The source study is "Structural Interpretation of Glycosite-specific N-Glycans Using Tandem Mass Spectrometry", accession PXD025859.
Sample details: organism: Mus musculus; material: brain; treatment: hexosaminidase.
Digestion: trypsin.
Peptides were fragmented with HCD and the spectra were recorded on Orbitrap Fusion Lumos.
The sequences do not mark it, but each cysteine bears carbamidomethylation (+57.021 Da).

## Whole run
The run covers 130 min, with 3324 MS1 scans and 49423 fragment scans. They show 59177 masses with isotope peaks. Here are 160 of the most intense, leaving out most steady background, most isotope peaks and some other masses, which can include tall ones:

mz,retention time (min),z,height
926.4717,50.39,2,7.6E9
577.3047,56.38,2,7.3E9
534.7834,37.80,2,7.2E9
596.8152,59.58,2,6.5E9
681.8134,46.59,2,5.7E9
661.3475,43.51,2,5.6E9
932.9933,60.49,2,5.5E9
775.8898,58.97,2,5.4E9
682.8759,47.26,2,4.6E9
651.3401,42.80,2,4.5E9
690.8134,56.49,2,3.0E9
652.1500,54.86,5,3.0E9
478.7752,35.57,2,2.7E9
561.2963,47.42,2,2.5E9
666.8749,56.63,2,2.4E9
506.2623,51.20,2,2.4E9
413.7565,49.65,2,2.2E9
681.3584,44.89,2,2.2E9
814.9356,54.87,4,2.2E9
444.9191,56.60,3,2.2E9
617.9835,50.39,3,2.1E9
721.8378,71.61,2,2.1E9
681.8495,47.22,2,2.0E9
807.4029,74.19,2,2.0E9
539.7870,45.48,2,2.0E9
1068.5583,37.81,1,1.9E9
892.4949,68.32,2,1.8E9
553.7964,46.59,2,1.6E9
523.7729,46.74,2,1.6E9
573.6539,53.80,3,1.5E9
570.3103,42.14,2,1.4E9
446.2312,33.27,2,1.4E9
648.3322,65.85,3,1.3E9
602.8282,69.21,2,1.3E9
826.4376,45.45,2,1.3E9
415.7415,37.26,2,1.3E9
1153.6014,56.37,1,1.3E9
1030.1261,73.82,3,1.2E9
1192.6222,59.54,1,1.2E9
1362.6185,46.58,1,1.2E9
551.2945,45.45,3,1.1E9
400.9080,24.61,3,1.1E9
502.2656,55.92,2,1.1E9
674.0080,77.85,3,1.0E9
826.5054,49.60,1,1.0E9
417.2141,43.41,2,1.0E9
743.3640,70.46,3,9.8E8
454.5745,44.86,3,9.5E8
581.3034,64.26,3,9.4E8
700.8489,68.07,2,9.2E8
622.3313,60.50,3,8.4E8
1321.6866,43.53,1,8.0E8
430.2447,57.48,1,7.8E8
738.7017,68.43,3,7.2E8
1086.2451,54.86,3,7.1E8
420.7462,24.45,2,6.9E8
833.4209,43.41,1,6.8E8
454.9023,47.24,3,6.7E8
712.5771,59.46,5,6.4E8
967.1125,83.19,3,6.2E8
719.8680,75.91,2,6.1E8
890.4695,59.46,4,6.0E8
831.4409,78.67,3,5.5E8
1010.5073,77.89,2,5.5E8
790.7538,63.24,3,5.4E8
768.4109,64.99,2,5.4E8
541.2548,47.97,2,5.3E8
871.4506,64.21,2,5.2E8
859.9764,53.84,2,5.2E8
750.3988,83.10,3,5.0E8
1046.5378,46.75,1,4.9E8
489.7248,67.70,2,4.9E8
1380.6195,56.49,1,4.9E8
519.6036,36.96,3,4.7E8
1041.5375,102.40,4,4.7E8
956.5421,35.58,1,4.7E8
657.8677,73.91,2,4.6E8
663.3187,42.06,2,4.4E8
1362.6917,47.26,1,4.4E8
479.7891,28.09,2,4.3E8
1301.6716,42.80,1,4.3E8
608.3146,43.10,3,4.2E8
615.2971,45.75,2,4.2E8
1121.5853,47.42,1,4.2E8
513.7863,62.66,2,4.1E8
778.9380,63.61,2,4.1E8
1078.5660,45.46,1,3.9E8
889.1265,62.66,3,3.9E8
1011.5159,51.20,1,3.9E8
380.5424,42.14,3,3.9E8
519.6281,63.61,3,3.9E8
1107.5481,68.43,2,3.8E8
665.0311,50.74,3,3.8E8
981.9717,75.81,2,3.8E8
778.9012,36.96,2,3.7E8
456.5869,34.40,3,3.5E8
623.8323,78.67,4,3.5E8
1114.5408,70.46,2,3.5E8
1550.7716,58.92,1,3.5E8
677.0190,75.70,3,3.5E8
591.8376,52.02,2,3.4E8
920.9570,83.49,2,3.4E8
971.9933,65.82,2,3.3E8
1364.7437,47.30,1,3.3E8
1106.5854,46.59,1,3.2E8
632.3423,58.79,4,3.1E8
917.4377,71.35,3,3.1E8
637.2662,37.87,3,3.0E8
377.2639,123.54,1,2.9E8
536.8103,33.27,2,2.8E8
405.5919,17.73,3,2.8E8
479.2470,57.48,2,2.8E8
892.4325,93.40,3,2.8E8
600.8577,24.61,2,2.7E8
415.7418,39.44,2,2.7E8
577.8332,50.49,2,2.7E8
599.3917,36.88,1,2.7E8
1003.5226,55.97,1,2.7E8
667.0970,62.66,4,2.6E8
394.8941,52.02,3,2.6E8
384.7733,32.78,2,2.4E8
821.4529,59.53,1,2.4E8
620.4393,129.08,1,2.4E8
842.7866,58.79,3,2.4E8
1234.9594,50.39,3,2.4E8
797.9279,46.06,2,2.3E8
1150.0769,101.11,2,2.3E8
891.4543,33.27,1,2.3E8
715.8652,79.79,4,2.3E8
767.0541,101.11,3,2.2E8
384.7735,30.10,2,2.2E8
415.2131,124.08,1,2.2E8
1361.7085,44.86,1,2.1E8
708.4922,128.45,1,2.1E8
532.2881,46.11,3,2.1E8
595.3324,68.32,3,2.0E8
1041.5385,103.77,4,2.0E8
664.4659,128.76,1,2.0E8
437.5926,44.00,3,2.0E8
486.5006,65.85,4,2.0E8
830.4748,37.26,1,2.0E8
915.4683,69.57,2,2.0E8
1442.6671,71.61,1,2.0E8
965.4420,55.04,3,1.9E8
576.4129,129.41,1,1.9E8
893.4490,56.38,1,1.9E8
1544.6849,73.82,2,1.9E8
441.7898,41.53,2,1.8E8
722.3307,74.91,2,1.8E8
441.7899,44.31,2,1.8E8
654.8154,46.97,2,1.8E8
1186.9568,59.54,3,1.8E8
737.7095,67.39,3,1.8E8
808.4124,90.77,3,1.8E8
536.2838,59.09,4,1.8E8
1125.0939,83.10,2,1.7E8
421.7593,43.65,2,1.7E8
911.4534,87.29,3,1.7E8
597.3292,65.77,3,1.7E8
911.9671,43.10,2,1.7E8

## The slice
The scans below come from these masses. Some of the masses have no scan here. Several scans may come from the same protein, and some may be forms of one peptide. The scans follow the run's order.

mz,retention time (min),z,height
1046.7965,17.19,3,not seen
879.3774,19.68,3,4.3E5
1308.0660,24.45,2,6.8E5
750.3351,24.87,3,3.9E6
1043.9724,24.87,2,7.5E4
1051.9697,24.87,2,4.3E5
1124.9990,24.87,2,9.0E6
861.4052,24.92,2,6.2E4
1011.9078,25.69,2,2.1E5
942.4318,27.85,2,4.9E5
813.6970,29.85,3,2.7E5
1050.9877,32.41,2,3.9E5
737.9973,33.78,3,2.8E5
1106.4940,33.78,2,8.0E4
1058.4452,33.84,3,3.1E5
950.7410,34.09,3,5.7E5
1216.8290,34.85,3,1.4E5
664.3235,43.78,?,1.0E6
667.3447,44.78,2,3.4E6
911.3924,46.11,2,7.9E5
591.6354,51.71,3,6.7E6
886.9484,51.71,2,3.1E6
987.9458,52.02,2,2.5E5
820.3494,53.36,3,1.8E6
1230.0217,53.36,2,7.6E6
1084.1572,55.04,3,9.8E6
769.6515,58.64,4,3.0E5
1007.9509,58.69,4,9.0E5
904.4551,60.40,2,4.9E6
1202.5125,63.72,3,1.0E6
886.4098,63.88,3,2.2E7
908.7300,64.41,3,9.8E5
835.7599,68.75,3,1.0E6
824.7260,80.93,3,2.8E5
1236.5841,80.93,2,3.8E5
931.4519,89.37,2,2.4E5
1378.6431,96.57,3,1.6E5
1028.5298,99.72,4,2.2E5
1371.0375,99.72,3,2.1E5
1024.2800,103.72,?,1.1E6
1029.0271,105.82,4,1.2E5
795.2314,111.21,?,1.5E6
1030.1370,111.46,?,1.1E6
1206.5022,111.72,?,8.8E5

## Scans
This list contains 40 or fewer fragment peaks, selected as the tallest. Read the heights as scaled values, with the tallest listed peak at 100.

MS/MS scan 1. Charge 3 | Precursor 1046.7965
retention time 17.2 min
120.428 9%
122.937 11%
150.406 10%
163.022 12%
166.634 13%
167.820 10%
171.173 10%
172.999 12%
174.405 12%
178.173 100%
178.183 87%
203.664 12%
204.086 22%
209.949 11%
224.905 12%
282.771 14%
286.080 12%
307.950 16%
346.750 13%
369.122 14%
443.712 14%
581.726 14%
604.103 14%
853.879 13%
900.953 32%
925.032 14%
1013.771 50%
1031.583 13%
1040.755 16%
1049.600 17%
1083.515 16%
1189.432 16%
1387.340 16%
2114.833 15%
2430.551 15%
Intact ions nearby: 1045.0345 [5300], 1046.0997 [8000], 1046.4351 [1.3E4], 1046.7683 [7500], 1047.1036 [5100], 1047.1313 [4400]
Assignment: no reliable match

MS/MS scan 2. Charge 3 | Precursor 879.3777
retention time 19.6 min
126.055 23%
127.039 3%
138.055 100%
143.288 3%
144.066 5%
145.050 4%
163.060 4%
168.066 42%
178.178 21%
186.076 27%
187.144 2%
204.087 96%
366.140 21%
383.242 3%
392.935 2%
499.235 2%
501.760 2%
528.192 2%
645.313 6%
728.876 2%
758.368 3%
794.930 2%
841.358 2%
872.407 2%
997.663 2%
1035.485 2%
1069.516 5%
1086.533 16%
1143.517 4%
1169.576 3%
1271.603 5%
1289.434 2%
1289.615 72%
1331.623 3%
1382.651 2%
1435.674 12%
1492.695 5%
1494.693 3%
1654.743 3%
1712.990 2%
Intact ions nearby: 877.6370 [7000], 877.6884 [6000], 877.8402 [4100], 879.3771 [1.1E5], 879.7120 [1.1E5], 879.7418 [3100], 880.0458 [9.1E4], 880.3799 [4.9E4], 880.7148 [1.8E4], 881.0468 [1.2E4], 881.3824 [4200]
Assignment: TLNCSGAHVK with an N-glycan of about 1550 Da, composition not settled
How sure: 90%
Source protein: Disintegrin and metalloproteinase domain-containing protein 22 (Adam22, Q9R1V6)
Assigned peaks: HexNAc fragment at 138.055, HexNAc at 204.087, Y1 at 1289.615, HexNAc-2H2O at 168.066, HexNAc-H2O at 186.076, HexHexNAc at 366.140, Y0 at 1086.533, Y1+Fuc at 1435.674, Y1 2+ at 645.313, HexNAc fragment at 144.066, Y2 at 1492.695, y7 at 758.368, Y3 at 1654.743, y3 at 383.242, a2 at 187.144, y8 at 872.407, Hex2HexNAc at 528.192, b8 at 841.358

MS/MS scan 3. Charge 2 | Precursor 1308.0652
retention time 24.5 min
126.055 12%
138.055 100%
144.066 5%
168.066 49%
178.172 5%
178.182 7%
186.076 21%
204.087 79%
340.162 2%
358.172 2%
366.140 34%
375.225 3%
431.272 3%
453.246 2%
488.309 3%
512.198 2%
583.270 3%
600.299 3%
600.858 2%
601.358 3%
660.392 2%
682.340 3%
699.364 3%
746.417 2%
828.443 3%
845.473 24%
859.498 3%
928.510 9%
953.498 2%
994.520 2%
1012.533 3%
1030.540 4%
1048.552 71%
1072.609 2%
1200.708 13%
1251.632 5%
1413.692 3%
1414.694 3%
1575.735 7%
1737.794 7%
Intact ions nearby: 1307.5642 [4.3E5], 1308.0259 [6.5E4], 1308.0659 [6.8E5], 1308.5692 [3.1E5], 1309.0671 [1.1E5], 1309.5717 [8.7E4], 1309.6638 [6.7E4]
Assignment: AN(+1768.64)ATIEVK at M+1
How sure: 90%
Source protein: Neuroplastin (Nptn, P97300)
Assigned peaks: HexNAc fragment at 138.055, HexNAc at 204.087, Y1 at 1048.552, HexNAc-2H2O at 168.066, HexHexNAc at 366.140, Y0 at 845.473, HexNAc-H2O at 186.076, Y5 at 1737.794, Y4 at 1575.735, Y2 at 1251.632, HexNAc fragment at 144.066, b7-NH3 at 682.340, b6-NH3 at 583.270, Y3 M+1 at 1414.694, b6 at 600.299, Y3 at 1413.692, y3 at 375.225, b7 at 699.364, y4 at 488.309, y6 at 660.392, HexHexNAcFuc at 512.198, b4 at 358.172, b4-H2O at 340.162, b5-H2O at 453.246

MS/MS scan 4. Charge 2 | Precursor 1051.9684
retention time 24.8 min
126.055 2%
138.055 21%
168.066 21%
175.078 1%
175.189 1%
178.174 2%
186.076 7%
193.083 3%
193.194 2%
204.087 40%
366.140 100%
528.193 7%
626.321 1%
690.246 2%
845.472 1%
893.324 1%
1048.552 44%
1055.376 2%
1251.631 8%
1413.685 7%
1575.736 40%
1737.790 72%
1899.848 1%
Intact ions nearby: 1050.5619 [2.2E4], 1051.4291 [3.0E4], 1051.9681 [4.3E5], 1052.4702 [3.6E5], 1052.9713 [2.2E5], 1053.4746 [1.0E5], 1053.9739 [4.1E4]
Assignment: unassigned

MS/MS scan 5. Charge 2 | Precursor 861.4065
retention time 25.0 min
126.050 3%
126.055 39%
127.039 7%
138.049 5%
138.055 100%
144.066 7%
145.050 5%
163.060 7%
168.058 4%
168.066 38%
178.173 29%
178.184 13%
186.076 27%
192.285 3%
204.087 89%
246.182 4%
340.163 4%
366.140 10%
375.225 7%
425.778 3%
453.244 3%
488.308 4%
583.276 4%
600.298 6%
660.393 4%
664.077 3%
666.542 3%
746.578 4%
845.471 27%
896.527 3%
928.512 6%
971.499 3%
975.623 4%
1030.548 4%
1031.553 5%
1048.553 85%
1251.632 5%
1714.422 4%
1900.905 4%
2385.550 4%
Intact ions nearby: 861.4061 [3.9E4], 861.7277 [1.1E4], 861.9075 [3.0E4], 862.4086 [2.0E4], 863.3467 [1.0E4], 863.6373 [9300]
Assignment: ANATIEVK plus an N-glycan near 876 Da; its composition is open
How sure: 90%
Source protein: Neuroplastin (Nptn, P97300)
Assigned peaks: HexNAc fragment at 138.055, HexNAc at 204.087, Y1 at 1048.553, HexNAc-2H2O at 168.066, HexNAc-H2O at 186.076, Y0 at 845.471, HexHexNAc at 366.140, HexNAc fragment at 144.066, y3 at 375.225, b6 at 600.298, Y2 at 1251.632, b6-NH3 at 583.276, y2 at 246.182, y6 at 660.393, b4-H2O at 340.163, y4 at 488.308, b5-H2O at 453.244

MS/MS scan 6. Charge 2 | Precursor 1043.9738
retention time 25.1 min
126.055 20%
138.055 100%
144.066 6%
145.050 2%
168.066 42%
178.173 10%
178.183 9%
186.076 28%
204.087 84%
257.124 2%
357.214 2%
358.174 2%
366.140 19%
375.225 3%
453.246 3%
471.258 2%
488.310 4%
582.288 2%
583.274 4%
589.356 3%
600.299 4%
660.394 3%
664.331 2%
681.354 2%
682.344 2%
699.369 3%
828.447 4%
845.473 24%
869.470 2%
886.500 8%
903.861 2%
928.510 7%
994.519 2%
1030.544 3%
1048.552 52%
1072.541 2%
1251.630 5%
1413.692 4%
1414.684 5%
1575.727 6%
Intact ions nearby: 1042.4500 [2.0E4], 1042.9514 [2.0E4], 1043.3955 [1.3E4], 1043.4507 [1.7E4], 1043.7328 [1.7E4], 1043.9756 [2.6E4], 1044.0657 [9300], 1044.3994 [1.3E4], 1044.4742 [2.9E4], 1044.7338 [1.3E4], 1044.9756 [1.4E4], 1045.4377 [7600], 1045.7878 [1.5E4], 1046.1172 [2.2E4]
Assignment: ANATIEVK carrying about 1241 Da of N-glycan of unsettled composition
How sure: 90%
Source protein: Neuroplastin (Nptn, P97300)
Assigned peaks: HexNAc fragment at 138.055, HexNAc at 204.087, Y1 at 1048.552, HexNAc-2H2O at 168.066, HexNAc-H2O at 186.076, Y0 at 845.473, HexHexNAc at 366.140, Y4 at 1575.727, HexNAc fragment at 144.066, Y2 at 1251.630, Y3 M+1 at 1414.684, b6 at 600.299, y4 at 488.310, b6-NH3 at 583.274, Y3 at 1413.692, b7 at 699.369, y6 at 660.394, y5 at 589.356, y3 at 375.225, b5-H2O at 453.246, b7-NH3 at 682.344, b6-H2O at 582.288, b7-H2O at 681.354, b4 at 358.174, b3 at 257.124, b5 at 471.258, y3-H2O at 357.214

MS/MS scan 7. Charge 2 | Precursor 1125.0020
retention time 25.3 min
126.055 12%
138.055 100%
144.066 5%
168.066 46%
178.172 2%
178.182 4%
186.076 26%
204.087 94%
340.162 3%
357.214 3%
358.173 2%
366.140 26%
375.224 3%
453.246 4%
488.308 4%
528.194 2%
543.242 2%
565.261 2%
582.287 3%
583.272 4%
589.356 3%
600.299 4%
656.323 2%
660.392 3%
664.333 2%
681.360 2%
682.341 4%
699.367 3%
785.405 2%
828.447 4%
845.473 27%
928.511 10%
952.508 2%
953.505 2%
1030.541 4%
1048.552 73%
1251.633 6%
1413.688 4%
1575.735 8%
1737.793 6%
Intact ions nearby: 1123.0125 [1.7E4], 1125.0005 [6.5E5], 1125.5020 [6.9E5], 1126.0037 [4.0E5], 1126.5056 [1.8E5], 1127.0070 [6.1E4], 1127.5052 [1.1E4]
Assignment: ANATIEVK carrying about 1404 Da of N-glycan of unsettled composition
How sure: 90%
Source protein: Neuroplastin (Nptn, P97300)
Assigned peaks: HexNAc fragment at 138.055, HexNAc at 204.087, Y1 at 1048.552, HexNAc-2H2O at 168.066, Y0 at 845.473, HexHexNAc at 366.140, HexNAc-H2O at 186.076, Y4 at 1575.735, Y2 at 1251.633, Y5 at 1737.793, HexNAc fragment at 144.066, y4 at 488.308, b7-NH3 at 682.341, b6 at 600.299, Y3 at 1413.688, b6-NH3 at 583.272, b5-H2O at 453.246, y3 at 375.224, y5 at 589.356, b7 at 699.367, y6 at 660.392, b6-H2O at 582.287, b4-H2O at 340.162, y3-H2O at 357.214, b7-H2O at 681.360, Hex2HexNAc at 528.194, b4 at 358.173

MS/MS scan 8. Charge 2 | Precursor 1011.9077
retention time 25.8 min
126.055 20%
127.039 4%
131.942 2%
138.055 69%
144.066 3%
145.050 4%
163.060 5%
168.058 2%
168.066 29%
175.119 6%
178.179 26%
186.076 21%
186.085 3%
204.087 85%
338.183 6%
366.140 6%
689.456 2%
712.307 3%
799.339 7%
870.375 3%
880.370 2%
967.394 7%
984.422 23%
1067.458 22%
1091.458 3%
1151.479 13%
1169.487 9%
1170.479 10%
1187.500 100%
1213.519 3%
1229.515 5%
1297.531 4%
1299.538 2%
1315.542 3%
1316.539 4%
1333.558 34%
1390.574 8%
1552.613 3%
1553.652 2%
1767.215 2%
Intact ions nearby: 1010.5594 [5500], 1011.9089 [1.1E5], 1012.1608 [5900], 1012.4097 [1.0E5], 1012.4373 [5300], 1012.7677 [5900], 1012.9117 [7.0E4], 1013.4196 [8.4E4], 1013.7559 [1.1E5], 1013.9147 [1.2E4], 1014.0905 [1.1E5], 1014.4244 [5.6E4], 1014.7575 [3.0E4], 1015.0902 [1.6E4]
Assignment: N(+1038.38)ASNMEYR
How sure: 90%
Source protein: Neuroplastin (Nptn, P97300)
Assigned peaks: Y1 at 1187.500, HexNAc at 204.087, HexNAc fragment at 138.055, Y1+Fuc at 1333.558, HexNAc-2H2O at 168.066, Y0 at 984.422, HexNAc-H2O at 186.076, Y2 at 1390.574, y6 at 799.339, y2 at 338.183, y1 at 175.119, HexHexNAc at 366.140, HexNAc fragment at 144.066, b2 at 186.085, y5 at 712.307, y7 at 870.375

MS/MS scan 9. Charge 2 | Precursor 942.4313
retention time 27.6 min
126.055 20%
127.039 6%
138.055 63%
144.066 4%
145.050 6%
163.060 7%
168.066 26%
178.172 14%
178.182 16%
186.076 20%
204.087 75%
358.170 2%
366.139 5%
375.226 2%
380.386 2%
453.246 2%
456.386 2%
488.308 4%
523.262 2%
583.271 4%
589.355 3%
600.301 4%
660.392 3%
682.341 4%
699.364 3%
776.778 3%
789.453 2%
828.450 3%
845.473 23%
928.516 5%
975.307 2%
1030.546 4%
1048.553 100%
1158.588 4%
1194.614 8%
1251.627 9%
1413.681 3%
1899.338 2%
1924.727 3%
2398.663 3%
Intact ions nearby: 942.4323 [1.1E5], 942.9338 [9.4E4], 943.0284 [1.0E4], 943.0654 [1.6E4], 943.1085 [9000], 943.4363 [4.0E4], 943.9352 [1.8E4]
Assignment: AN(+1038.38)ATIEVK
How sure: 90%
Source protein: Neuroplastin (Nptn, P97300)
Assigned peaks: Y1 at 1048.553, HexNAc at 204.087, HexNAc fragment at 138.055, HexNAc-2H2O at 168.066, Y0 at 845.473, HexNAc-H2O at 186.076, Y2 at 1251.627, Y1+Fuc at 1194.614, HexHexNAc at 366.139, HexNAc fragment at 144.066, b6-NH3 at 583.271, y4 at 488.308, b7-NH3 at 682.341, b6 at 600.301, Y3 at 1413.681, y5 at 589.355, b7 at 699.364, y6 at 660.392, b5-H2O at 453.246, y3 at 375.226, b4 at 358.170

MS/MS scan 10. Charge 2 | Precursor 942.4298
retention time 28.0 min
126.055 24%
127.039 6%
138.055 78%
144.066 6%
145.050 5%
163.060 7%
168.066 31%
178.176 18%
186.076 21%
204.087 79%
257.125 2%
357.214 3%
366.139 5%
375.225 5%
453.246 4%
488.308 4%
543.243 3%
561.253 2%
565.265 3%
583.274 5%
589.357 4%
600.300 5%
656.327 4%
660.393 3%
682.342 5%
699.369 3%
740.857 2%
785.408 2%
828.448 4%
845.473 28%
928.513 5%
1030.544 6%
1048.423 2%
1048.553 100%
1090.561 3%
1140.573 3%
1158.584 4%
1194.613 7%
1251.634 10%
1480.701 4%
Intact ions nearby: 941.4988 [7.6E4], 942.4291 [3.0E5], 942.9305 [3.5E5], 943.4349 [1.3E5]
Assignment: AN(+1038.38)ATIEVK
How sure: 90%
Source protein: Neuroplastin (Nptn, P97300)
Assigned peaks: Y1 at 1048.553, HexNAc at 204.087, HexNAc fragment at 138.055, HexNAc-2H2O at 168.066, Y0 at 845.473, HexNAc-H2O at 186.076, Y2 at 1251.634, Y1+Fuc at 1194.613, HexNAc fragment at 144.066, y3 at 375.225, HexHexNAc at 366.139, b7-NH3 at 682.342, b6 at 600.300, b6-NH3 at 583.274, y4 at 488.308, y5 at 589.357, b5-H2O at 453.246, y6 at 660.393, b7 at 699.369, y3-H2O at 357.214, b3 at 257.125

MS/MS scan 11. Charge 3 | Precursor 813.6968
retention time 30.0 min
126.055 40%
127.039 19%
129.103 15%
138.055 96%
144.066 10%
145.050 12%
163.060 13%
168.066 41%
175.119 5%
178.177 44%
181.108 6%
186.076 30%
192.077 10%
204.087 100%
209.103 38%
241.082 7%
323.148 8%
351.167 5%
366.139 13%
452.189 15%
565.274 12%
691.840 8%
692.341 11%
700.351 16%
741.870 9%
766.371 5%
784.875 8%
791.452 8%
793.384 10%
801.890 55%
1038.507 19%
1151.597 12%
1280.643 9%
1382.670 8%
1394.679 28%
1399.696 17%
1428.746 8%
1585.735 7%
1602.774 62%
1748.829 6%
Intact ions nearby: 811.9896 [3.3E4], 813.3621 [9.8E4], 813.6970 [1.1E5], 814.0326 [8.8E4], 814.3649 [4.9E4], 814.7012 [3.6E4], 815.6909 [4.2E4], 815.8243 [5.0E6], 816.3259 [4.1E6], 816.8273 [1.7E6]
Assignment: AHNELGTN(+1038.38)STSLR at M+1
How sure: 90%
Source protein: Immunoglobulin superfamily containing leucine-rich repeat protein 2 (Islr2, Q5RKR3)
Assigned peaks: HexNAc at 204.087, HexNAc fragment at 138.055, Y1 at 1602.774, Y1 2+ at 801.890, HexNAc-2H2O at 168.066, b2 at 209.103, HexNAc-H2O at 186.076, Y0 at 1399.696, Y0 2+ at 700.351, b4 at 452.189, HexHexNAc at 366.139, b5 at 565.274, HexNAc fragment at 144.066, b3 at 323.148, Y1+Fuc at 1748.829, a2 at 181.108, y1 at 175.119

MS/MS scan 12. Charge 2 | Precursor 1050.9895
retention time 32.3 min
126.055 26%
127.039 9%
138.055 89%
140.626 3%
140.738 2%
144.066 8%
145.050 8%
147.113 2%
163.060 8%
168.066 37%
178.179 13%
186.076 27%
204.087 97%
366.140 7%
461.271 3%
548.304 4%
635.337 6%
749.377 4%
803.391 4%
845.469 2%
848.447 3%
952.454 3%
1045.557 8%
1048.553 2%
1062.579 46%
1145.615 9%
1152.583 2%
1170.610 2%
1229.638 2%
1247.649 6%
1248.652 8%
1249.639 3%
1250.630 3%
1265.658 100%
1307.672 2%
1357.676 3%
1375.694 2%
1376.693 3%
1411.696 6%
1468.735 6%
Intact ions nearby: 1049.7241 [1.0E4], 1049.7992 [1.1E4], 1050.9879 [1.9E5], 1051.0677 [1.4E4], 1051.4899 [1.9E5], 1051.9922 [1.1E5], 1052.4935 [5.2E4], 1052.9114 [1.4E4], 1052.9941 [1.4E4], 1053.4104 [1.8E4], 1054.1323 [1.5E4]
Assignment: LTVNSSNSIK plus an N-glycan near 1038 Da; its composition is open
How sure: 90%
Source protein: Neural cell adhesion molecule L1-like protein (Chl1, P70232)
Assigned peaks: Y1 at 1265.658, HexNAc at 204.087, HexNAc fragment at 138.055, Y0 at 1062.579, HexNAc-2H2O at 168.066, HexNAc-H2O at 186.076, HexNAc fragment at 144.066, HexHexNAc at 366.140, Y2 at 1468.735, y6 at 635.337, y7 at 749.377, y5 at 548.304, b8 at 803.391, y8 at 848.447, y4 at 461.271, y1 at 147.113

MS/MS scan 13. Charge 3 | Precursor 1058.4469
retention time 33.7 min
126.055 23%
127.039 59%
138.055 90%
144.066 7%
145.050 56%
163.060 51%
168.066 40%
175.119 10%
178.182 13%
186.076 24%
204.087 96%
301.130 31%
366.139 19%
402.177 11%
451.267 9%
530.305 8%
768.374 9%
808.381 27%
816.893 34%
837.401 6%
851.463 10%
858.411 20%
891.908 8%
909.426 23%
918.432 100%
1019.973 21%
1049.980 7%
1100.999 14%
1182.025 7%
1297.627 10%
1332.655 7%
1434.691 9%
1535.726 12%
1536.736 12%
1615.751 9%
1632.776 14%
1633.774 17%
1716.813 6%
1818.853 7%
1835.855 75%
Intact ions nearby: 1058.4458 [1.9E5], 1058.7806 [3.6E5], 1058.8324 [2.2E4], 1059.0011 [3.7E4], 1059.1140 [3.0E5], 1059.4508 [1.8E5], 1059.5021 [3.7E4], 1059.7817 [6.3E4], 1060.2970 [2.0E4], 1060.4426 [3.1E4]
Assignment: YHTHEN(+1540.53)GTLEIYR
How sure: 90%
Source protein: Neural cell adhesion molecule L1-like protein (Chl1, P70232)
Assigned peaks: Y1 2+ at 918.432, HexNAc at 204.087, HexNAc fragment at 138.055, Y1 at 1835.855, HexNAc-2H2O at 168.066, Y0 2+ at 816.893, b2 at 301.130, HexNAc-H2O at 186.076, Y2 2+ at 1019.973, HexHexNAc at 366.139, Y0 M+1 at 1633.774, Y0 at 1632.776, Y3 2+ at 1100.999, b3 at 402.177, y1 at 175.119, y7 at 851.463, y3 at 451.267, y11 at 1332.655, Y4 2+ at 1182.025, HexNAc fragment at 144.066

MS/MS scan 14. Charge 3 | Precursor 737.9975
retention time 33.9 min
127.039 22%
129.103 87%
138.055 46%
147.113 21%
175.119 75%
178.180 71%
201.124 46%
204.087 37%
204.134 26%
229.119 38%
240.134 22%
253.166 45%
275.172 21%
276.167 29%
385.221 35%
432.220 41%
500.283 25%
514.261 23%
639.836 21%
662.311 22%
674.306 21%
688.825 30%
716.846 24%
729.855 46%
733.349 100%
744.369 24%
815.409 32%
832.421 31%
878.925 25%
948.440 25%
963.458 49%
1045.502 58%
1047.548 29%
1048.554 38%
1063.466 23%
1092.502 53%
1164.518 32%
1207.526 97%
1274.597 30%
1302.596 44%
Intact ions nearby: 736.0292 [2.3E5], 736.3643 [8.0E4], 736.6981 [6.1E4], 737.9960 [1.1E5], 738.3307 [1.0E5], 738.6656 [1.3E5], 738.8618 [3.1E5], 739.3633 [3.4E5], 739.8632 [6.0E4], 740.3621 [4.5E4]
Assignment: VETTTECVQTDSQTDNQAGK
How sure: 90%
Source protein: High affinity cAMP-specific and IBMX-insensitive 3',5'-cyclic phosphodiesterase 8A (Pde8a, O88502)
Assigned peaks: y7 at 733.349, y1-H2O at 129.103, a2 at 201.124, b2 at 229.119, y4-H2O at 385.221, y11 at 1164.518, y2 at 204.134, y9 at 948.440, y10 at 1063.466, y1 at 147.113, y3 at 275.172

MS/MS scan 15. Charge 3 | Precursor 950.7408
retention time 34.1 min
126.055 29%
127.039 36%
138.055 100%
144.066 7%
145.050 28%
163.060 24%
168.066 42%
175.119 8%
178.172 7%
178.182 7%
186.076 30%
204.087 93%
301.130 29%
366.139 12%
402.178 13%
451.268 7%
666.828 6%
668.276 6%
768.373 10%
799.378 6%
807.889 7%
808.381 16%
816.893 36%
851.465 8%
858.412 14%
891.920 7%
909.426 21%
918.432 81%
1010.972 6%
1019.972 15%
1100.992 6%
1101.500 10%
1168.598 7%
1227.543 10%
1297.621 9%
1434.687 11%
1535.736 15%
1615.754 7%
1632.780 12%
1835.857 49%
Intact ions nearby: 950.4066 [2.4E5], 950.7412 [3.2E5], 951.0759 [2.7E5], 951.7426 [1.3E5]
Assignment: YHTHENGTLEIYR with an N-glycan of about 1216 Da, composition not settled, taking the precursor as the M+1 isotope peak
How sure: 90%
Source protein: Neural cell adhesion molecule L1-like protein (Chl1, P70232)
Assigned peaks: HexNAc fragment at 138.055, HexNAc at 204.087, Y1 2+ at 918.432, Y1 at 1835.857, HexNAc-2H2O at 168.066, Y0 2+ at 816.893, HexNAc-H2O at 186.076, b2 at 301.130, Y2 2+ at 1019.972, b3 at 402.178, HexHexNAc at 366.139, Y0 at 1632.780, Y3 2+ M+1 at 1101.500, y7 at 851.465, y1 at 175.119, HexNAc fragment at 144.066, y3 at 451.268, y11 2+ at 666.828, b5 at 668.276, Y3 2+ at 1100.992

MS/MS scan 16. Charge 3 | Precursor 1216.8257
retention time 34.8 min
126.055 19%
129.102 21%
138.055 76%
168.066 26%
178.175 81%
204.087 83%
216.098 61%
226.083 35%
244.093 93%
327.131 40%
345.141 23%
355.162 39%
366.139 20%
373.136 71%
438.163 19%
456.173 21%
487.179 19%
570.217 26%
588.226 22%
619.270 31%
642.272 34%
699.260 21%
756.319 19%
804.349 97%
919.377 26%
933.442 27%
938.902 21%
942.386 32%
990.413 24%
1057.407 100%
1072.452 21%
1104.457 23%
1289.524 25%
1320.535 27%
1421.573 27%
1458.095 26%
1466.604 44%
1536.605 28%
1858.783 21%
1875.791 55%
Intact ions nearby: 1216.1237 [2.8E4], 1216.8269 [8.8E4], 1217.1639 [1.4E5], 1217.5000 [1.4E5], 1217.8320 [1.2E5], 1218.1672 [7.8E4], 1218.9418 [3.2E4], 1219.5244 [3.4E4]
Assignment: NEENTEPGAESAENADDPNKDTSENADGQNDENK
How sure: 90%
Source protein: Matrin-3 (Matr3, Q8K310)
Assigned peaks: y7 at 804.349, b2 at 244.093, b3 at 373.136, a2 at 216.098, y17 at 1875.791, y28 2+ at 1466.604, internal DPN at 327.131, internal EPGA at 355.162, b2-H2O at 226.083, b9 at 942.386, y5 at 619.270, y14 at 1536.605, y13 at 1421.573, y12 at 1320.535, y28-NH3 2+ at 1458.095, y8 at 919.377, b5-H2O at 570.217, y24 2+ at 1289.524, y9 at 990.413, a3 at 345.141, y10 at 1104.457, b5 at 588.226, y1-H2O at 129.102, b6-H2O at 699.260, y17-NH3 at 1858.783, b4 at 487.179

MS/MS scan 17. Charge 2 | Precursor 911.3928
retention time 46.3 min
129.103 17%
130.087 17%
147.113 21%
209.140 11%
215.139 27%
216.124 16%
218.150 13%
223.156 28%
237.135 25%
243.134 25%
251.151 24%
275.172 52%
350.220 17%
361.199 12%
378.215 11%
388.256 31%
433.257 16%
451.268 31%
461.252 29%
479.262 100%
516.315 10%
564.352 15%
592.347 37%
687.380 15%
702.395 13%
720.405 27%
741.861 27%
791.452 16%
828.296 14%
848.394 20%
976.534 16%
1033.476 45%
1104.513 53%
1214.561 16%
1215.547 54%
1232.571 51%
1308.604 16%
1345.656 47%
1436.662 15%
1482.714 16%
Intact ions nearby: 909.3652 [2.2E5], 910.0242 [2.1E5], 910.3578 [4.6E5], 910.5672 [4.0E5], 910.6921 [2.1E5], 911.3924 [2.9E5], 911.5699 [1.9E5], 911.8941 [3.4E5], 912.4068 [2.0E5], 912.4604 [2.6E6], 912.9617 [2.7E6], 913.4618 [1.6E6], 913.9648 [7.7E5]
Assignment: YGEVTSASNCTDFQSR
How sure: 60%
Competing matches: QKKNSCYADGDEDYK at M+1 10%
The evidence is split between these peptides.
Source protein: Serine--tRNA ligase, mitochondrial (Sars2, Q9JJL8), if the peptide is right
Assigned peaks under the best match: -

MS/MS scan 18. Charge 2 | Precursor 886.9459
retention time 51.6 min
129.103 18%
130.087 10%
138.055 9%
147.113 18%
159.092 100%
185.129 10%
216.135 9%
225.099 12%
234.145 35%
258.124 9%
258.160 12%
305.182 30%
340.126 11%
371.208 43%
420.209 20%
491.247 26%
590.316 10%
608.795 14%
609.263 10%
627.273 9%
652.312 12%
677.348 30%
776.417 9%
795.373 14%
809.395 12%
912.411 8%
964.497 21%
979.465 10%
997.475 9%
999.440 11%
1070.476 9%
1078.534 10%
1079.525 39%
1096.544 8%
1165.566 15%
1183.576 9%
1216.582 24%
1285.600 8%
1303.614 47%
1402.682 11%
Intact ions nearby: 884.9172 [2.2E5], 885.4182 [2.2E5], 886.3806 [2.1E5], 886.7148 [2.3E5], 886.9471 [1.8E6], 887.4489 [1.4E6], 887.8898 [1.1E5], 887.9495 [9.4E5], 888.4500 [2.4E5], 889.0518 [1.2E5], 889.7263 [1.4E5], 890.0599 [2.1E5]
Assignment: LAWVSHDSTVSVADASK
How sure: 99%
Source protein: Actin-related protein 2/3 complex subunit 1A (Arpc1a, Q9R0Q6)
Assigned peaks: imm W at 159.092, y13 at 1303.614, b3 at 371.208, y11 at 1079.525, y2 at 234.145, y3 at 305.182, y7 at 677.348, y5 at 491.247, y12 at 1216.582, y10 at 964.497, y4 at 420.209, y1 at 147.113, y1-H2O at 129.103, b11-H2O at 1165.566, y12 2+ at 608.795, internal SH at 225.099, y13 2+ at 652.312, b7 at 809.395, internal SHD at 340.126, y14 at 1402.682, y1-NH3 at 130.087, b10-H2O at 1078.534, b2 at 185.129, y6 at 590.316, b9-H2O at 979.465, b9 at 997.475, y2-H2O at 216.135, internal AW at 258.124, b11 at 1183.576, y8 at 776.417, y13-H2O at 1285.600, b10 at 1096.544

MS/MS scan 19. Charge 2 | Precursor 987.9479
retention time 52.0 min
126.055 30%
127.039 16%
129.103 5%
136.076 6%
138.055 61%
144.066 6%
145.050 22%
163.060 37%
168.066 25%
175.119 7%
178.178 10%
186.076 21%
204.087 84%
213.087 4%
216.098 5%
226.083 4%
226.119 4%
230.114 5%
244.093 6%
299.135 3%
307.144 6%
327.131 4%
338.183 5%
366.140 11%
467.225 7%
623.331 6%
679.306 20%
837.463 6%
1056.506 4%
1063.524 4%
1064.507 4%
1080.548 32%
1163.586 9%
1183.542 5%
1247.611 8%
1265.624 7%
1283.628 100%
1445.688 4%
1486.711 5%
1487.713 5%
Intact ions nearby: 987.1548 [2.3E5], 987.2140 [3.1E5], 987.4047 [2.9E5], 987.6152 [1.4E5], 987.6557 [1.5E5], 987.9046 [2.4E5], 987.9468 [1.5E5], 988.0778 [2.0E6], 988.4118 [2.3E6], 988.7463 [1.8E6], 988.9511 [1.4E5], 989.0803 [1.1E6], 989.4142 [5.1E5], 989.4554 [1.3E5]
Assignment: NETIWYVR plus an N-glycan near 892 Da; its composition is open, taking the precursor as the M+2 isotope peak
How sure: 90%
Source protein: V-type proton ATPase subunit e 2 (Atp6v0e2, Q91XE7)
Assigned peaks: Y1 at 1283.628, HexNAc at 204.087, HexNAc fragment at 138.055, Y0 at 1080.548, HexNAc-2H2O at 168.066, HexNAc-H2O at 186.076, HexHexNAc at 366.140, y1 at 175.119, imm Y at 136.076, y4 at 623.331, HexNAc fragment at 144.066, b2 at 244.093, y6 at 837.463, a2 at 216.098, Y2 M+1 at 1487.713, Y2 at 1486.711, b2-H2O at 226.083, b3-H2O at 327.131

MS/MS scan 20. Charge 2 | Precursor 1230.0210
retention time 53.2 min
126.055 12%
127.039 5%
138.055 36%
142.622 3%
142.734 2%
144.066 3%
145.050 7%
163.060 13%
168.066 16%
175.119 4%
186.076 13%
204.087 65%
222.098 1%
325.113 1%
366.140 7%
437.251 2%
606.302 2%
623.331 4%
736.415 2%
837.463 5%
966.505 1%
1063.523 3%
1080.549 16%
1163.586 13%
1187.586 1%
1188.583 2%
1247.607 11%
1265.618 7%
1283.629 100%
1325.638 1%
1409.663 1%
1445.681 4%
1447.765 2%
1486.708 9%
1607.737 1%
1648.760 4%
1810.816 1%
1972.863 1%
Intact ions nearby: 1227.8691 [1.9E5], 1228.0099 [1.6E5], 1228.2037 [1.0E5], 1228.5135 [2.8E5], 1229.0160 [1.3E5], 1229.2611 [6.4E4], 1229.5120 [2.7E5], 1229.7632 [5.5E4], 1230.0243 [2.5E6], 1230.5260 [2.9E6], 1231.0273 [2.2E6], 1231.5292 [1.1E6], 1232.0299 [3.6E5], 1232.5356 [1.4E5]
Assignment: N(+1378.48)ETIWYVR
How sure: 90%
Source protein: V-type proton ATPase subunit e 2 (Atp6v0e2, Q91XE7)
Assigned peaks: Y1 at 1283.629, HexNAc at 204.087, HexNAc fragment at 138.055, HexNAc-2H2O at 168.066, Y0 at 1080.549, HexNAc-H2O at 186.076, Y2 at 1486.708, HexHexNAc at 366.140, y6 at 837.463, y4 at 623.331, Y3 at 1648.760, y1 at 175.119, HexNAc fragment at 144.066, y3 at 437.251, y4-NH3 at 606.302, y5 at 736.415, Y5 at 1972.863, Y4 at 1810.816, y7 at 966.505

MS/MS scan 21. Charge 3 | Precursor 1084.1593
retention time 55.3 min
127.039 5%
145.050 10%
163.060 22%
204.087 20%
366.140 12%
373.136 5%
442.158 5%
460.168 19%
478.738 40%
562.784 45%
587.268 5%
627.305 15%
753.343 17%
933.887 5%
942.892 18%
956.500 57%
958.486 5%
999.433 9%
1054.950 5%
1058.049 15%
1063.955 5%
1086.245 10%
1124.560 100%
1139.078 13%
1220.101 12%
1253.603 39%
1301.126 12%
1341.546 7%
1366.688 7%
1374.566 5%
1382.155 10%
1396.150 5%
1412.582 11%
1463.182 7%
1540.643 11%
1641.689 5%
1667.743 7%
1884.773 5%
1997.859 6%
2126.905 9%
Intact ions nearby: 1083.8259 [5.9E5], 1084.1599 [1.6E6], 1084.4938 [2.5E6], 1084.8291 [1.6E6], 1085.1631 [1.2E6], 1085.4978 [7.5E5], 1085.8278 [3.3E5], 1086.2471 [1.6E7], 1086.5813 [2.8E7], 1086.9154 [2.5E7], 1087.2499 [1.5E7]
Assignment: GEGESPPVN(+0.98)GTDEAAGATGDAIEPAPPSQEAEAK
How sure: 80%
Source protein: MARCKS-related protein (Marcksl1, P28667), if the peptide is right
Assigned peaks: y11 at 1124.560, y11 2+ at 562.784, y9 2+ at 478.738, y12 at 1253.603, b5 at 460.168, b8 at 753.343, y12 2+ at 627.305, b15 at 1412.582, b17 at 1540.643, b23 at 2126.905, b14 at 1341.546, y13 at 1366.688, b22 at 1997.859, b5-H2O at 442.158, b4 at 373.136, y29 2+ at 1396.150, b21 at 1884.773, b18 at 1641.689

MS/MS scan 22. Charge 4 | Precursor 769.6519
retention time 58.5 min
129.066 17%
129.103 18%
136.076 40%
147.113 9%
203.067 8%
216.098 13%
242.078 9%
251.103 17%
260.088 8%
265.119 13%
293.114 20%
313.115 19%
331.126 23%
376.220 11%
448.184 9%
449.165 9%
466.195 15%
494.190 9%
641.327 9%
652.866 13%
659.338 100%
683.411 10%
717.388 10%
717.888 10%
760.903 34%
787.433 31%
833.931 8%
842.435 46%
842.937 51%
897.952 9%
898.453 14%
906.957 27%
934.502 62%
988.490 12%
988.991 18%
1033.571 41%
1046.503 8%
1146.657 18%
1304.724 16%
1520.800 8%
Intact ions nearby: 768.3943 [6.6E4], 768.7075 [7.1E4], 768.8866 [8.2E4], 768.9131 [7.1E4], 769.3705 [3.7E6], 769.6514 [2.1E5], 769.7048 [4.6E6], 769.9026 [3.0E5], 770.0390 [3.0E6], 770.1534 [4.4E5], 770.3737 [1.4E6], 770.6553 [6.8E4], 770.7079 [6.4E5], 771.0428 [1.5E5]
Assignment: KKPQSAVYSTGSSGILLCEAEGEPQPTIK
How sure: 60%
Source protein: Neural cell adhesion molecule L1-like protein (Chl1, P70232), if the peptide is right
Assigned peaks: imm Y at 136.076, b2 2+ at 129.103, y6 at 683.411, y1 at 147.113

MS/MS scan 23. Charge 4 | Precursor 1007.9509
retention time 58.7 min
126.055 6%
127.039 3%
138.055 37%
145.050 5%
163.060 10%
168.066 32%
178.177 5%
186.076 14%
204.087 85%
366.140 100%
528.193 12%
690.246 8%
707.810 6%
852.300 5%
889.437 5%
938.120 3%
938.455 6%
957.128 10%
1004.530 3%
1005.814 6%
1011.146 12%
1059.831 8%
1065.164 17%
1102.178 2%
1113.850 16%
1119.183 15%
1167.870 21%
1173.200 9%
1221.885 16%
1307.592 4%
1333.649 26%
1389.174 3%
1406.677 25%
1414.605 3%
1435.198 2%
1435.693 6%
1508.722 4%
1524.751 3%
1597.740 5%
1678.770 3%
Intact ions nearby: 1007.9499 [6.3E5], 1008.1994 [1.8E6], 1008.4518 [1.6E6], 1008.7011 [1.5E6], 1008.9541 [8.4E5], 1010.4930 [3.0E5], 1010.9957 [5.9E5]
Assignment: no confident match

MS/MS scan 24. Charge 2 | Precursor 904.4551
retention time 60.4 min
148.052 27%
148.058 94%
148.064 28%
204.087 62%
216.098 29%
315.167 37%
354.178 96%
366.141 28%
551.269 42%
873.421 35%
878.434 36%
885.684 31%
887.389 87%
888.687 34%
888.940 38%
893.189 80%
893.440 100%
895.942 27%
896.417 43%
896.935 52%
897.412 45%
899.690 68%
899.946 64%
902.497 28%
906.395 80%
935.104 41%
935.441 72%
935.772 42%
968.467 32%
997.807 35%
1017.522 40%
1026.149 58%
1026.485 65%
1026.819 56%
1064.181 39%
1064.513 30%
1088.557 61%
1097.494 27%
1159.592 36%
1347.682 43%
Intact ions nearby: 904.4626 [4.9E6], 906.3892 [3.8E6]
Assignment: unidentified

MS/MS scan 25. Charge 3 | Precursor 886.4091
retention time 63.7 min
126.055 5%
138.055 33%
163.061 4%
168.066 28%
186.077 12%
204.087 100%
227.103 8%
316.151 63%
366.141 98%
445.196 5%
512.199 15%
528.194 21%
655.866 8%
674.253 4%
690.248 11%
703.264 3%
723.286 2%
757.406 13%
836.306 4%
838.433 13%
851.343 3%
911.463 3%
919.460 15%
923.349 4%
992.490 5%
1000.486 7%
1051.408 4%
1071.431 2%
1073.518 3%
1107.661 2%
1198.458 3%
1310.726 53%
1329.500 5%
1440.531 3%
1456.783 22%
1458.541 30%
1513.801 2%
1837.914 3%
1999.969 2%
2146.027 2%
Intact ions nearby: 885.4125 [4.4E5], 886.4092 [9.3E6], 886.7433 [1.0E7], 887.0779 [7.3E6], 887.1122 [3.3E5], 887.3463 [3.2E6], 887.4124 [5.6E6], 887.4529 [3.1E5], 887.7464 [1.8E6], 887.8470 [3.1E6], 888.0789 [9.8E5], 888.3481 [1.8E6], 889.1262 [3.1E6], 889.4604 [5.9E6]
Assignment: (+42.01)-AESAESGGPSGAQDSAADGGPAEPKIMK
How sure: 55%
Source protein: Ubqln1 protein (Ubqln1, Q66K07), if the peptide is right
Assigned peaks: b5-H2O at 512.199, y21 2+ at 992.490, b7 at 674.253

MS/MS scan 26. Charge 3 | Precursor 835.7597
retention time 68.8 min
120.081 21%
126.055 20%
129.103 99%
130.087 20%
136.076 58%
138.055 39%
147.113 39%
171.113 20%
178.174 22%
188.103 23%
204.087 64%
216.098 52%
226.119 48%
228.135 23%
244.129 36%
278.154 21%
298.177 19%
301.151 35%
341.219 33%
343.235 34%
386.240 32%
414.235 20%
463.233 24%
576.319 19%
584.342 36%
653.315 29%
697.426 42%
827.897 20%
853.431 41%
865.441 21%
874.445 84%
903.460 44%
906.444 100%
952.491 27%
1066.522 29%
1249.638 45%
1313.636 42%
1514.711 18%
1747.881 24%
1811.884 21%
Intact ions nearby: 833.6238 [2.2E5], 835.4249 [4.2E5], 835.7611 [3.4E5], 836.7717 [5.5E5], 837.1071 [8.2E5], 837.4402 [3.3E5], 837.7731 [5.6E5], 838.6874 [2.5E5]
Assignment: NTALETLHQN(+0.98)SITQVSIYEVDK at M+1
How sure: 50%
Competing matches: NTALETLHQ(+0.98)NSITQVSIYEVDK at M+1 10%
Source protein: Actin-related protein 2/3 complex subunit 1A (Arpc1a, Q9R0Q6), if the peptide is right
Assigned peaks under the best match: y1-H2O at 129.103, imm Y at 136.076, b2 at 216.098, y7 at 853.431, y1 at 147.113, y2-H2O at 244.129, y5 at 653.315, y8 at 952.491, a2 at 188.103, y1-NH3 at 130.087

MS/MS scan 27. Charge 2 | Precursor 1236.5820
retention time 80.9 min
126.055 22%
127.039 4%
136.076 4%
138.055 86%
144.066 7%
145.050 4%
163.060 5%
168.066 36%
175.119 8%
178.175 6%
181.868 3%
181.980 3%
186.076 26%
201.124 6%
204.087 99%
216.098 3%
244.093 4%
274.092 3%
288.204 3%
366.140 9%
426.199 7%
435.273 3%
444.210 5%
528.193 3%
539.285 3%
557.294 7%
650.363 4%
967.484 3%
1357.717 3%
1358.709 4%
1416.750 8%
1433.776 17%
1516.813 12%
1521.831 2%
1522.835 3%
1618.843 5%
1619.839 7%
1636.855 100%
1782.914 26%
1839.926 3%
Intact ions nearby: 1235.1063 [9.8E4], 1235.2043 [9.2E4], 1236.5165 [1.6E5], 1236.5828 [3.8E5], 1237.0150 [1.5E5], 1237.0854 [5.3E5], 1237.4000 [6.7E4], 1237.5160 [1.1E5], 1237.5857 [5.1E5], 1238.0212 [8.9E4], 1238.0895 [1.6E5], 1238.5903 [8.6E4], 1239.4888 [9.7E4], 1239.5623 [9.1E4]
Assignment: DITNLIN(+1038.38)NTFIR
How sure: 90%
Source protein: Sortilin (Sort1, Q6PHU5)
Assigned peaks: Y1 at 1636.855, HexNAc at 204.087, HexNAc fragment at 138.055, HexNAc-2H2O at 168.066, HexNAc-H2O at 186.076, Y1+Fuc at 1782.914, Y0 at 1433.776, HexHexNAc at 366.140, y1 at 175.119, HexNAc fragment at 144.066, b4-H2O at 426.199, b5 at 557.294, a2 at 201.124, b4 at 444.210, y5 at 650.363, y3 at 435.273, Y2 at 1839.926, Hex2HexNAc at 528.193, internal TN at 216.098, y2 at 288.204, b5-H2O at 539.285

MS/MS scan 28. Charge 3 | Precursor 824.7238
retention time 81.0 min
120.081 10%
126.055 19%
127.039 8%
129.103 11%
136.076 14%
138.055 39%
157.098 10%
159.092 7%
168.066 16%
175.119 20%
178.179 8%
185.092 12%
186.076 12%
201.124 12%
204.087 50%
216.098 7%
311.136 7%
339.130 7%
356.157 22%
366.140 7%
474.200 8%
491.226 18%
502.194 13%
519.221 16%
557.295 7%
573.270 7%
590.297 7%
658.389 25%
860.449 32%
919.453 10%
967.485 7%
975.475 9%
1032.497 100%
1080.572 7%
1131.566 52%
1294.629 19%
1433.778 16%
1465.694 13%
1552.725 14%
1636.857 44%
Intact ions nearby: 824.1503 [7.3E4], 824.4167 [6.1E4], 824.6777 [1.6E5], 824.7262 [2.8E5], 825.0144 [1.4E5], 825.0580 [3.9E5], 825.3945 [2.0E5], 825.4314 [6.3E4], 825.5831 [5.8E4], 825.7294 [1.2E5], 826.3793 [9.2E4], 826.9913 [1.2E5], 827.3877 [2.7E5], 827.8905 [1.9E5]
Assignment: unassigned

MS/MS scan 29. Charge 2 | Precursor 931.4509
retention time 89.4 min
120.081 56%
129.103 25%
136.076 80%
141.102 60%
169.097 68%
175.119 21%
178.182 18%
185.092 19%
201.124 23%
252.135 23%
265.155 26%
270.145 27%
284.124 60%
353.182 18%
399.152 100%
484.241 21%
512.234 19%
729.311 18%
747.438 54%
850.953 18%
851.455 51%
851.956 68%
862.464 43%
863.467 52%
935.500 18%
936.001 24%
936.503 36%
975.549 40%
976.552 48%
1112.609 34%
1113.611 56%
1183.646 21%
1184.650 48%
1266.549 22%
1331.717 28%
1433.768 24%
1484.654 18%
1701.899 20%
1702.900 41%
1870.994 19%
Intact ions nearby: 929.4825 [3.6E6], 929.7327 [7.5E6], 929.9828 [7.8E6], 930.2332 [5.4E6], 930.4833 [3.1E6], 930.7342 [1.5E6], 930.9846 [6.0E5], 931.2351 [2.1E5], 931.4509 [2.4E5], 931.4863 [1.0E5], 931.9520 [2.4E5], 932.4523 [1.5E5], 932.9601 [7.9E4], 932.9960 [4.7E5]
Assignment: SKDVVDYSEENFAIVF
How sure: 75%
Source protein: V-type proton ATPase subunit B, brain isoform (Atp6v1b2, P62814), if the peptide is right
Assigned peaks: imm Y at 136.076, imm F at 120.081, y2 at 265.155, b11 at 1266.549, b9 2+ at 512.234, b13 at 1484.654

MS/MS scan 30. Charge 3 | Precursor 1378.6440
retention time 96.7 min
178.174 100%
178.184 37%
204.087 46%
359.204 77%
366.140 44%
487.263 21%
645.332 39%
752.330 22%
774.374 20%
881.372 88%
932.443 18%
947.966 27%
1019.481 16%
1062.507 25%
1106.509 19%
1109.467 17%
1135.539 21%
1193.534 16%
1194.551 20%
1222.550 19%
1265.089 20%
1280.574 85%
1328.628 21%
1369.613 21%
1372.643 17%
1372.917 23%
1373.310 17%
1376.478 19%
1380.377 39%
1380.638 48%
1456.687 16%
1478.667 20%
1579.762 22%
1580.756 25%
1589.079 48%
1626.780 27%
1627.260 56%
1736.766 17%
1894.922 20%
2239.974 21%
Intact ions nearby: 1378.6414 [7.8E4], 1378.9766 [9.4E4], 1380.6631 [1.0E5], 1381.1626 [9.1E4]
Assignment: MYTDIQEPMLNAAQEQFGGNPFASLVSSSSSAEGTQPSR at M+1
How sure: 35%
Competing matches: MYTDIQEPMLNAAQ(+0.98)EQFGGNPFASLVSSSSSAEGTQPSR 25%; MYTDIQEPMLNAAQEQ(+0.98)FGGNPFASLVSSSSSAEGTQPSR 15%; MYTDIQEPMLNAAQEQFGGN(+0.98)PFASLVSSSSSAEGTQPSR 5%
Source protein: Ubqln1 protein (Ubqln1, Q66K07)
Assigned peaks under the best match: b7 at 881.372, y13 at 1280.574, y3 at 359.204, y6 at 645.332, y32 2+ at 1626.780, y19 2+ at 947.966, y16 M+1 at 1580.756, y16 at 1579.762, b6 at 752.330, y4 at 487.263, y23 2+ at 1135.539, y19 at 1894.922, y7 at 774.374, a10 at 1194.551, b13 at 1478.667, y11 at 1106.509, b10 at 1222.550, y9 at 932.443, b9 at 1109.467, y12 at 1193.534, y10 at 1019.481

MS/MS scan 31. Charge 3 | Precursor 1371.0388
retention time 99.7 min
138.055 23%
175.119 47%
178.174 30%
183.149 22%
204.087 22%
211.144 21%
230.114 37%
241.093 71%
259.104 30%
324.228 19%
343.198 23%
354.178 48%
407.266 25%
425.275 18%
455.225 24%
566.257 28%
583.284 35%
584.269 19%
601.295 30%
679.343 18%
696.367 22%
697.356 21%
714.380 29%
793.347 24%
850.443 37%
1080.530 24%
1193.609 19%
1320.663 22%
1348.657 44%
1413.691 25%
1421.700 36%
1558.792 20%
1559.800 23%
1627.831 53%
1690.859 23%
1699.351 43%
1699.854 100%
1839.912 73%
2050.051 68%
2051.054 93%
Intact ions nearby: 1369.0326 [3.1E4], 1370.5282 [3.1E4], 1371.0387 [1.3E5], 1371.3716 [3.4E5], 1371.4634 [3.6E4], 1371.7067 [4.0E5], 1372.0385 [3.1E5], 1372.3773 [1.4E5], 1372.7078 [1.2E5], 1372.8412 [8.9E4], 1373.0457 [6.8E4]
Assignment: NGSITQIPILTMPNDDITHPIPDLTGYITEGQIYVDR
How sure: 90%
Source protein: V-type proton ATPase subunit B, brain isoform (Atp6v1b2, P62814) (or a close relative)
Assigned peaks: y30 2+ M+1 at 1699.854, y18 M+1 at 2051.054, y16 at 1839.912, b3-H2O at 241.093, y18 at 2050.051, y14 at 1627.831, b4-H2O at 354.178, y1 at 175.119, y30 2+ at 1699.351, internal TQ at 230.114, y7 at 850.443, y25 2+ at 1421.700, b6-H2O at 583.284, b6 at 601.295, b3 at 259.104, b7 at 714.380, y12 at 1413.691, y9 at 1080.530, b5-H2O at 455.225, internal ITQ at 343.198, b7-H2O at 696.367, internal IP-CO at 183.149, internal IP at 211.144, b7-NH3 at 697.356, b6-NH3 at 584.269, internal IPI at 324.228, y10 at 1193.609, internal PILT at 425.275

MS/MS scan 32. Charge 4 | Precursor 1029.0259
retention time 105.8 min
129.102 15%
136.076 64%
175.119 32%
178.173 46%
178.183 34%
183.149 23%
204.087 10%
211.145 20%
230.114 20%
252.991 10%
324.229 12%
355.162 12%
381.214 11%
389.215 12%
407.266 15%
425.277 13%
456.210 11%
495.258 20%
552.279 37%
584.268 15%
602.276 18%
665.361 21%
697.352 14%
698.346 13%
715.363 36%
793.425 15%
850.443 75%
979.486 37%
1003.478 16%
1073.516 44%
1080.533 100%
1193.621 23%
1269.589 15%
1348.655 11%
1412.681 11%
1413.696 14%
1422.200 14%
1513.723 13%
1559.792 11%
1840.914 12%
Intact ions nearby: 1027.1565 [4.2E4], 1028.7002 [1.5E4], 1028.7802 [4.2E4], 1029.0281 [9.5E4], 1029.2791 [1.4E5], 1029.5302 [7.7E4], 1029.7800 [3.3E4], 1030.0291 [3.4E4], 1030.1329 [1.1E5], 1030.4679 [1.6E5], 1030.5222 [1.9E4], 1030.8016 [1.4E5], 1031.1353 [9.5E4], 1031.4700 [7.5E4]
Assignment: N(+0.98)GSITQIPILTMPNDDITHPIPDLTGYITEGQIYVDR at M+1
How sure: 70%
Competing matches: N(+0.98)GSITQIPILTMPN(+0.98)DDITHPIPDLTGYITEGQIYVDR 20%
Either deamidation, or the instrument picked a heavier isotope.
Source protein: V-type proton ATPase subunit B, brain isoform (Atp6v1b2, P62814) (or a close relative)
Assigned peaks under the best match: y9 at 1080.533, y7 at 850.443, imm Y at 136.076, y8 at 979.486, y4 at 552.279, b7 at 715.363, y1 at 175.119, internal IP-CO at 183.149, y10 at 1193.621, y5 at 665.361, internal IP at 211.145, internal TQ at 230.114, b6 at 602.276, y6 at 793.425, b6-H2O at 584.268, y12 at 1413.696, b7-H2O at 697.352, internal PILT at 425.277, b4-H2O at 355.162, y3 at 389.215, internal IPI at 324.229, b5-H2O at 456.210

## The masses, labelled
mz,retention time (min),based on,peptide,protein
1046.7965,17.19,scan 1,unlabelled,-
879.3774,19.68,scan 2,TLNCSGAHVK plus an N-glycan near 1550 Da; its composition is open,Adam22
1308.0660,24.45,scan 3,AN(+1768.64)ATIEVK at M+1,Nptn
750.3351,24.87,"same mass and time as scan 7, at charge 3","ANATIEVK, glycosylated (about 1404 Da of glycan, composition uncertain)",Nptn
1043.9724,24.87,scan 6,"ANATIEVK, glycosylated (about 1241 Da of glycan, composition uncertain)",Nptn
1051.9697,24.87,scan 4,unlabelled,-
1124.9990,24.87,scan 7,ANATIEVK plus an N-glycan near 1404 Da; its composition is open,Nptn
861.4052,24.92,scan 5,ANATIEVK plus an N-glycan near 876 Da; its composition is open,Nptn
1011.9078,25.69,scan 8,N(+1038.38)ASNMEYR,Nptn
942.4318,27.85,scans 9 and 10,AN(+1038.38)ATIEVK,Nptn
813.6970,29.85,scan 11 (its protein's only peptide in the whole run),AHNELGTN(+1038.38)STSLR at M+1,Islr2 (rests on one peptide)
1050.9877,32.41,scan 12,"LTVNSSNSIK, glycosylated (about 1038 Da of glycan, composition uncertain)",Chl1
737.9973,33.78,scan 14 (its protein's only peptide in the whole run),VETTTECVQTDSQTDNQAGK,Pde8a (rests on one peptide)
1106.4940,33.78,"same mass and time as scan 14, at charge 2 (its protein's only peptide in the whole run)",VETTTECVQTDSQTDNQAGK,Pde8a (rests on one peptide)
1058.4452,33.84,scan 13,YHTHEN(+1540.53)GTLEIYR,Chl1
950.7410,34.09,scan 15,"YHTHENGTLEIYR plus an N-glycan near 1216 Da; its composition is open, taking the precursor as the M+1 isotope peak",Chl1
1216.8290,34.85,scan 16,NEENTEPGAESAENADDPNKDTSENADGQNDENK,Matr3
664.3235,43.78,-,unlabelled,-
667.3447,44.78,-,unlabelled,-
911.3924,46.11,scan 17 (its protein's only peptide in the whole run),YGEVTSASNCTDFQSR (uncertain),"Sars2, if the peptide is right (rests on one peptide)"
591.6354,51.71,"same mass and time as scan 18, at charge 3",LAWVSHDSTVSVADASK,Arpc1a
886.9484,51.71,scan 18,LAWVSHDSTVSVADASK,Arpc1a
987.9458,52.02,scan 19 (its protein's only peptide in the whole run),"NETIWYVR plus an N-glycan near 892 Da; its composition is open, taking the precursor as the M+2 isotope peak",Atp6v0e2 (rests on one peptide)
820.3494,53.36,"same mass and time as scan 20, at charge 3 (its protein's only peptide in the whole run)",N(+1378.48)ETIWYVR,Atp6v0e2 (rests on one peptide)
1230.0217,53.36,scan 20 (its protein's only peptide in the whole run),N(+1378.48)ETIWYVR,Atp6v0e2 (rests on one peptide)
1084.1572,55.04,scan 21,GEGESPPVN(+0.98)GTDEAAGATGDAIEPAPPSQEAEAK (uncertain),"Marcksl1, if the peptide is right"
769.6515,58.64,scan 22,KKPQSAVYSTGSSGILLCEAEGEPQPTIK (uncertain),"Chl1, if the peptide is right"
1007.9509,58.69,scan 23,unlabelled,-
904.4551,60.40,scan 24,unlabelled,-
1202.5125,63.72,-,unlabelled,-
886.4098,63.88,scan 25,(+42.01)-AESAESGGPSGAQDSAADGGPAEPKIMK (uncertain),"Ubqln1, if the peptide is right"
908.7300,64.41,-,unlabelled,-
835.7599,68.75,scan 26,NTALETLHQN(+0.98)SITQVSIYEVDK at M+1 (only a guess),"Arpc1a, if the peptide is right"
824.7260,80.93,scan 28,unlabelled,-
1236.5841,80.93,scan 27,DITNLIN(+1038.38)NTFIR,Sort1
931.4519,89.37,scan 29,SKDVVDYSEENFAIVF (uncertain),"Atp6v1b2, if the peptide is right"
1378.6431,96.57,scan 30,MYTDIQEPMLNAAQEQFGGNPFASLVSSSSSAEGTQPSR at M+1 (modification uncertain),Ubqln1
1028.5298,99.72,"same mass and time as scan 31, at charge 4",NGSITQIPILTMPNDDITHPIPDLTGYITEGQIYVDR,Atp6v1b2 (or a close relative)
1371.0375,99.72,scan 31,NGSITQIPILTMPNDDITHPIPDLTGYITEGQIYVDR,Atp6v1b2 (or a close relative)
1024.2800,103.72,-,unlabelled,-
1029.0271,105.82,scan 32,N(+0.98)GSITQIPILTMPNDDITHPIPDLTGYITEGQIYVDR at M+1 (uncertain),Atp6v1b2 (or a close relative)
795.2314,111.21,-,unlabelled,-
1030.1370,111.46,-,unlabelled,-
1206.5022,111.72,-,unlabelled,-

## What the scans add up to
- Scans 3, 5, 6, 7, 8, 9 and 10: 2 peptides of Neuroplastin (Nptn, P97300). These scans cover residues 196-203 and 227-234 of its 397 residues.
- Scans 12, 13 and 15: 2 peptides of Neural cell adhesion molecule L1-like protein (Chl1, P70232). These scans cover residues 222-231 and 471-483 of its 1209 residues. Scan 22 may belong here too.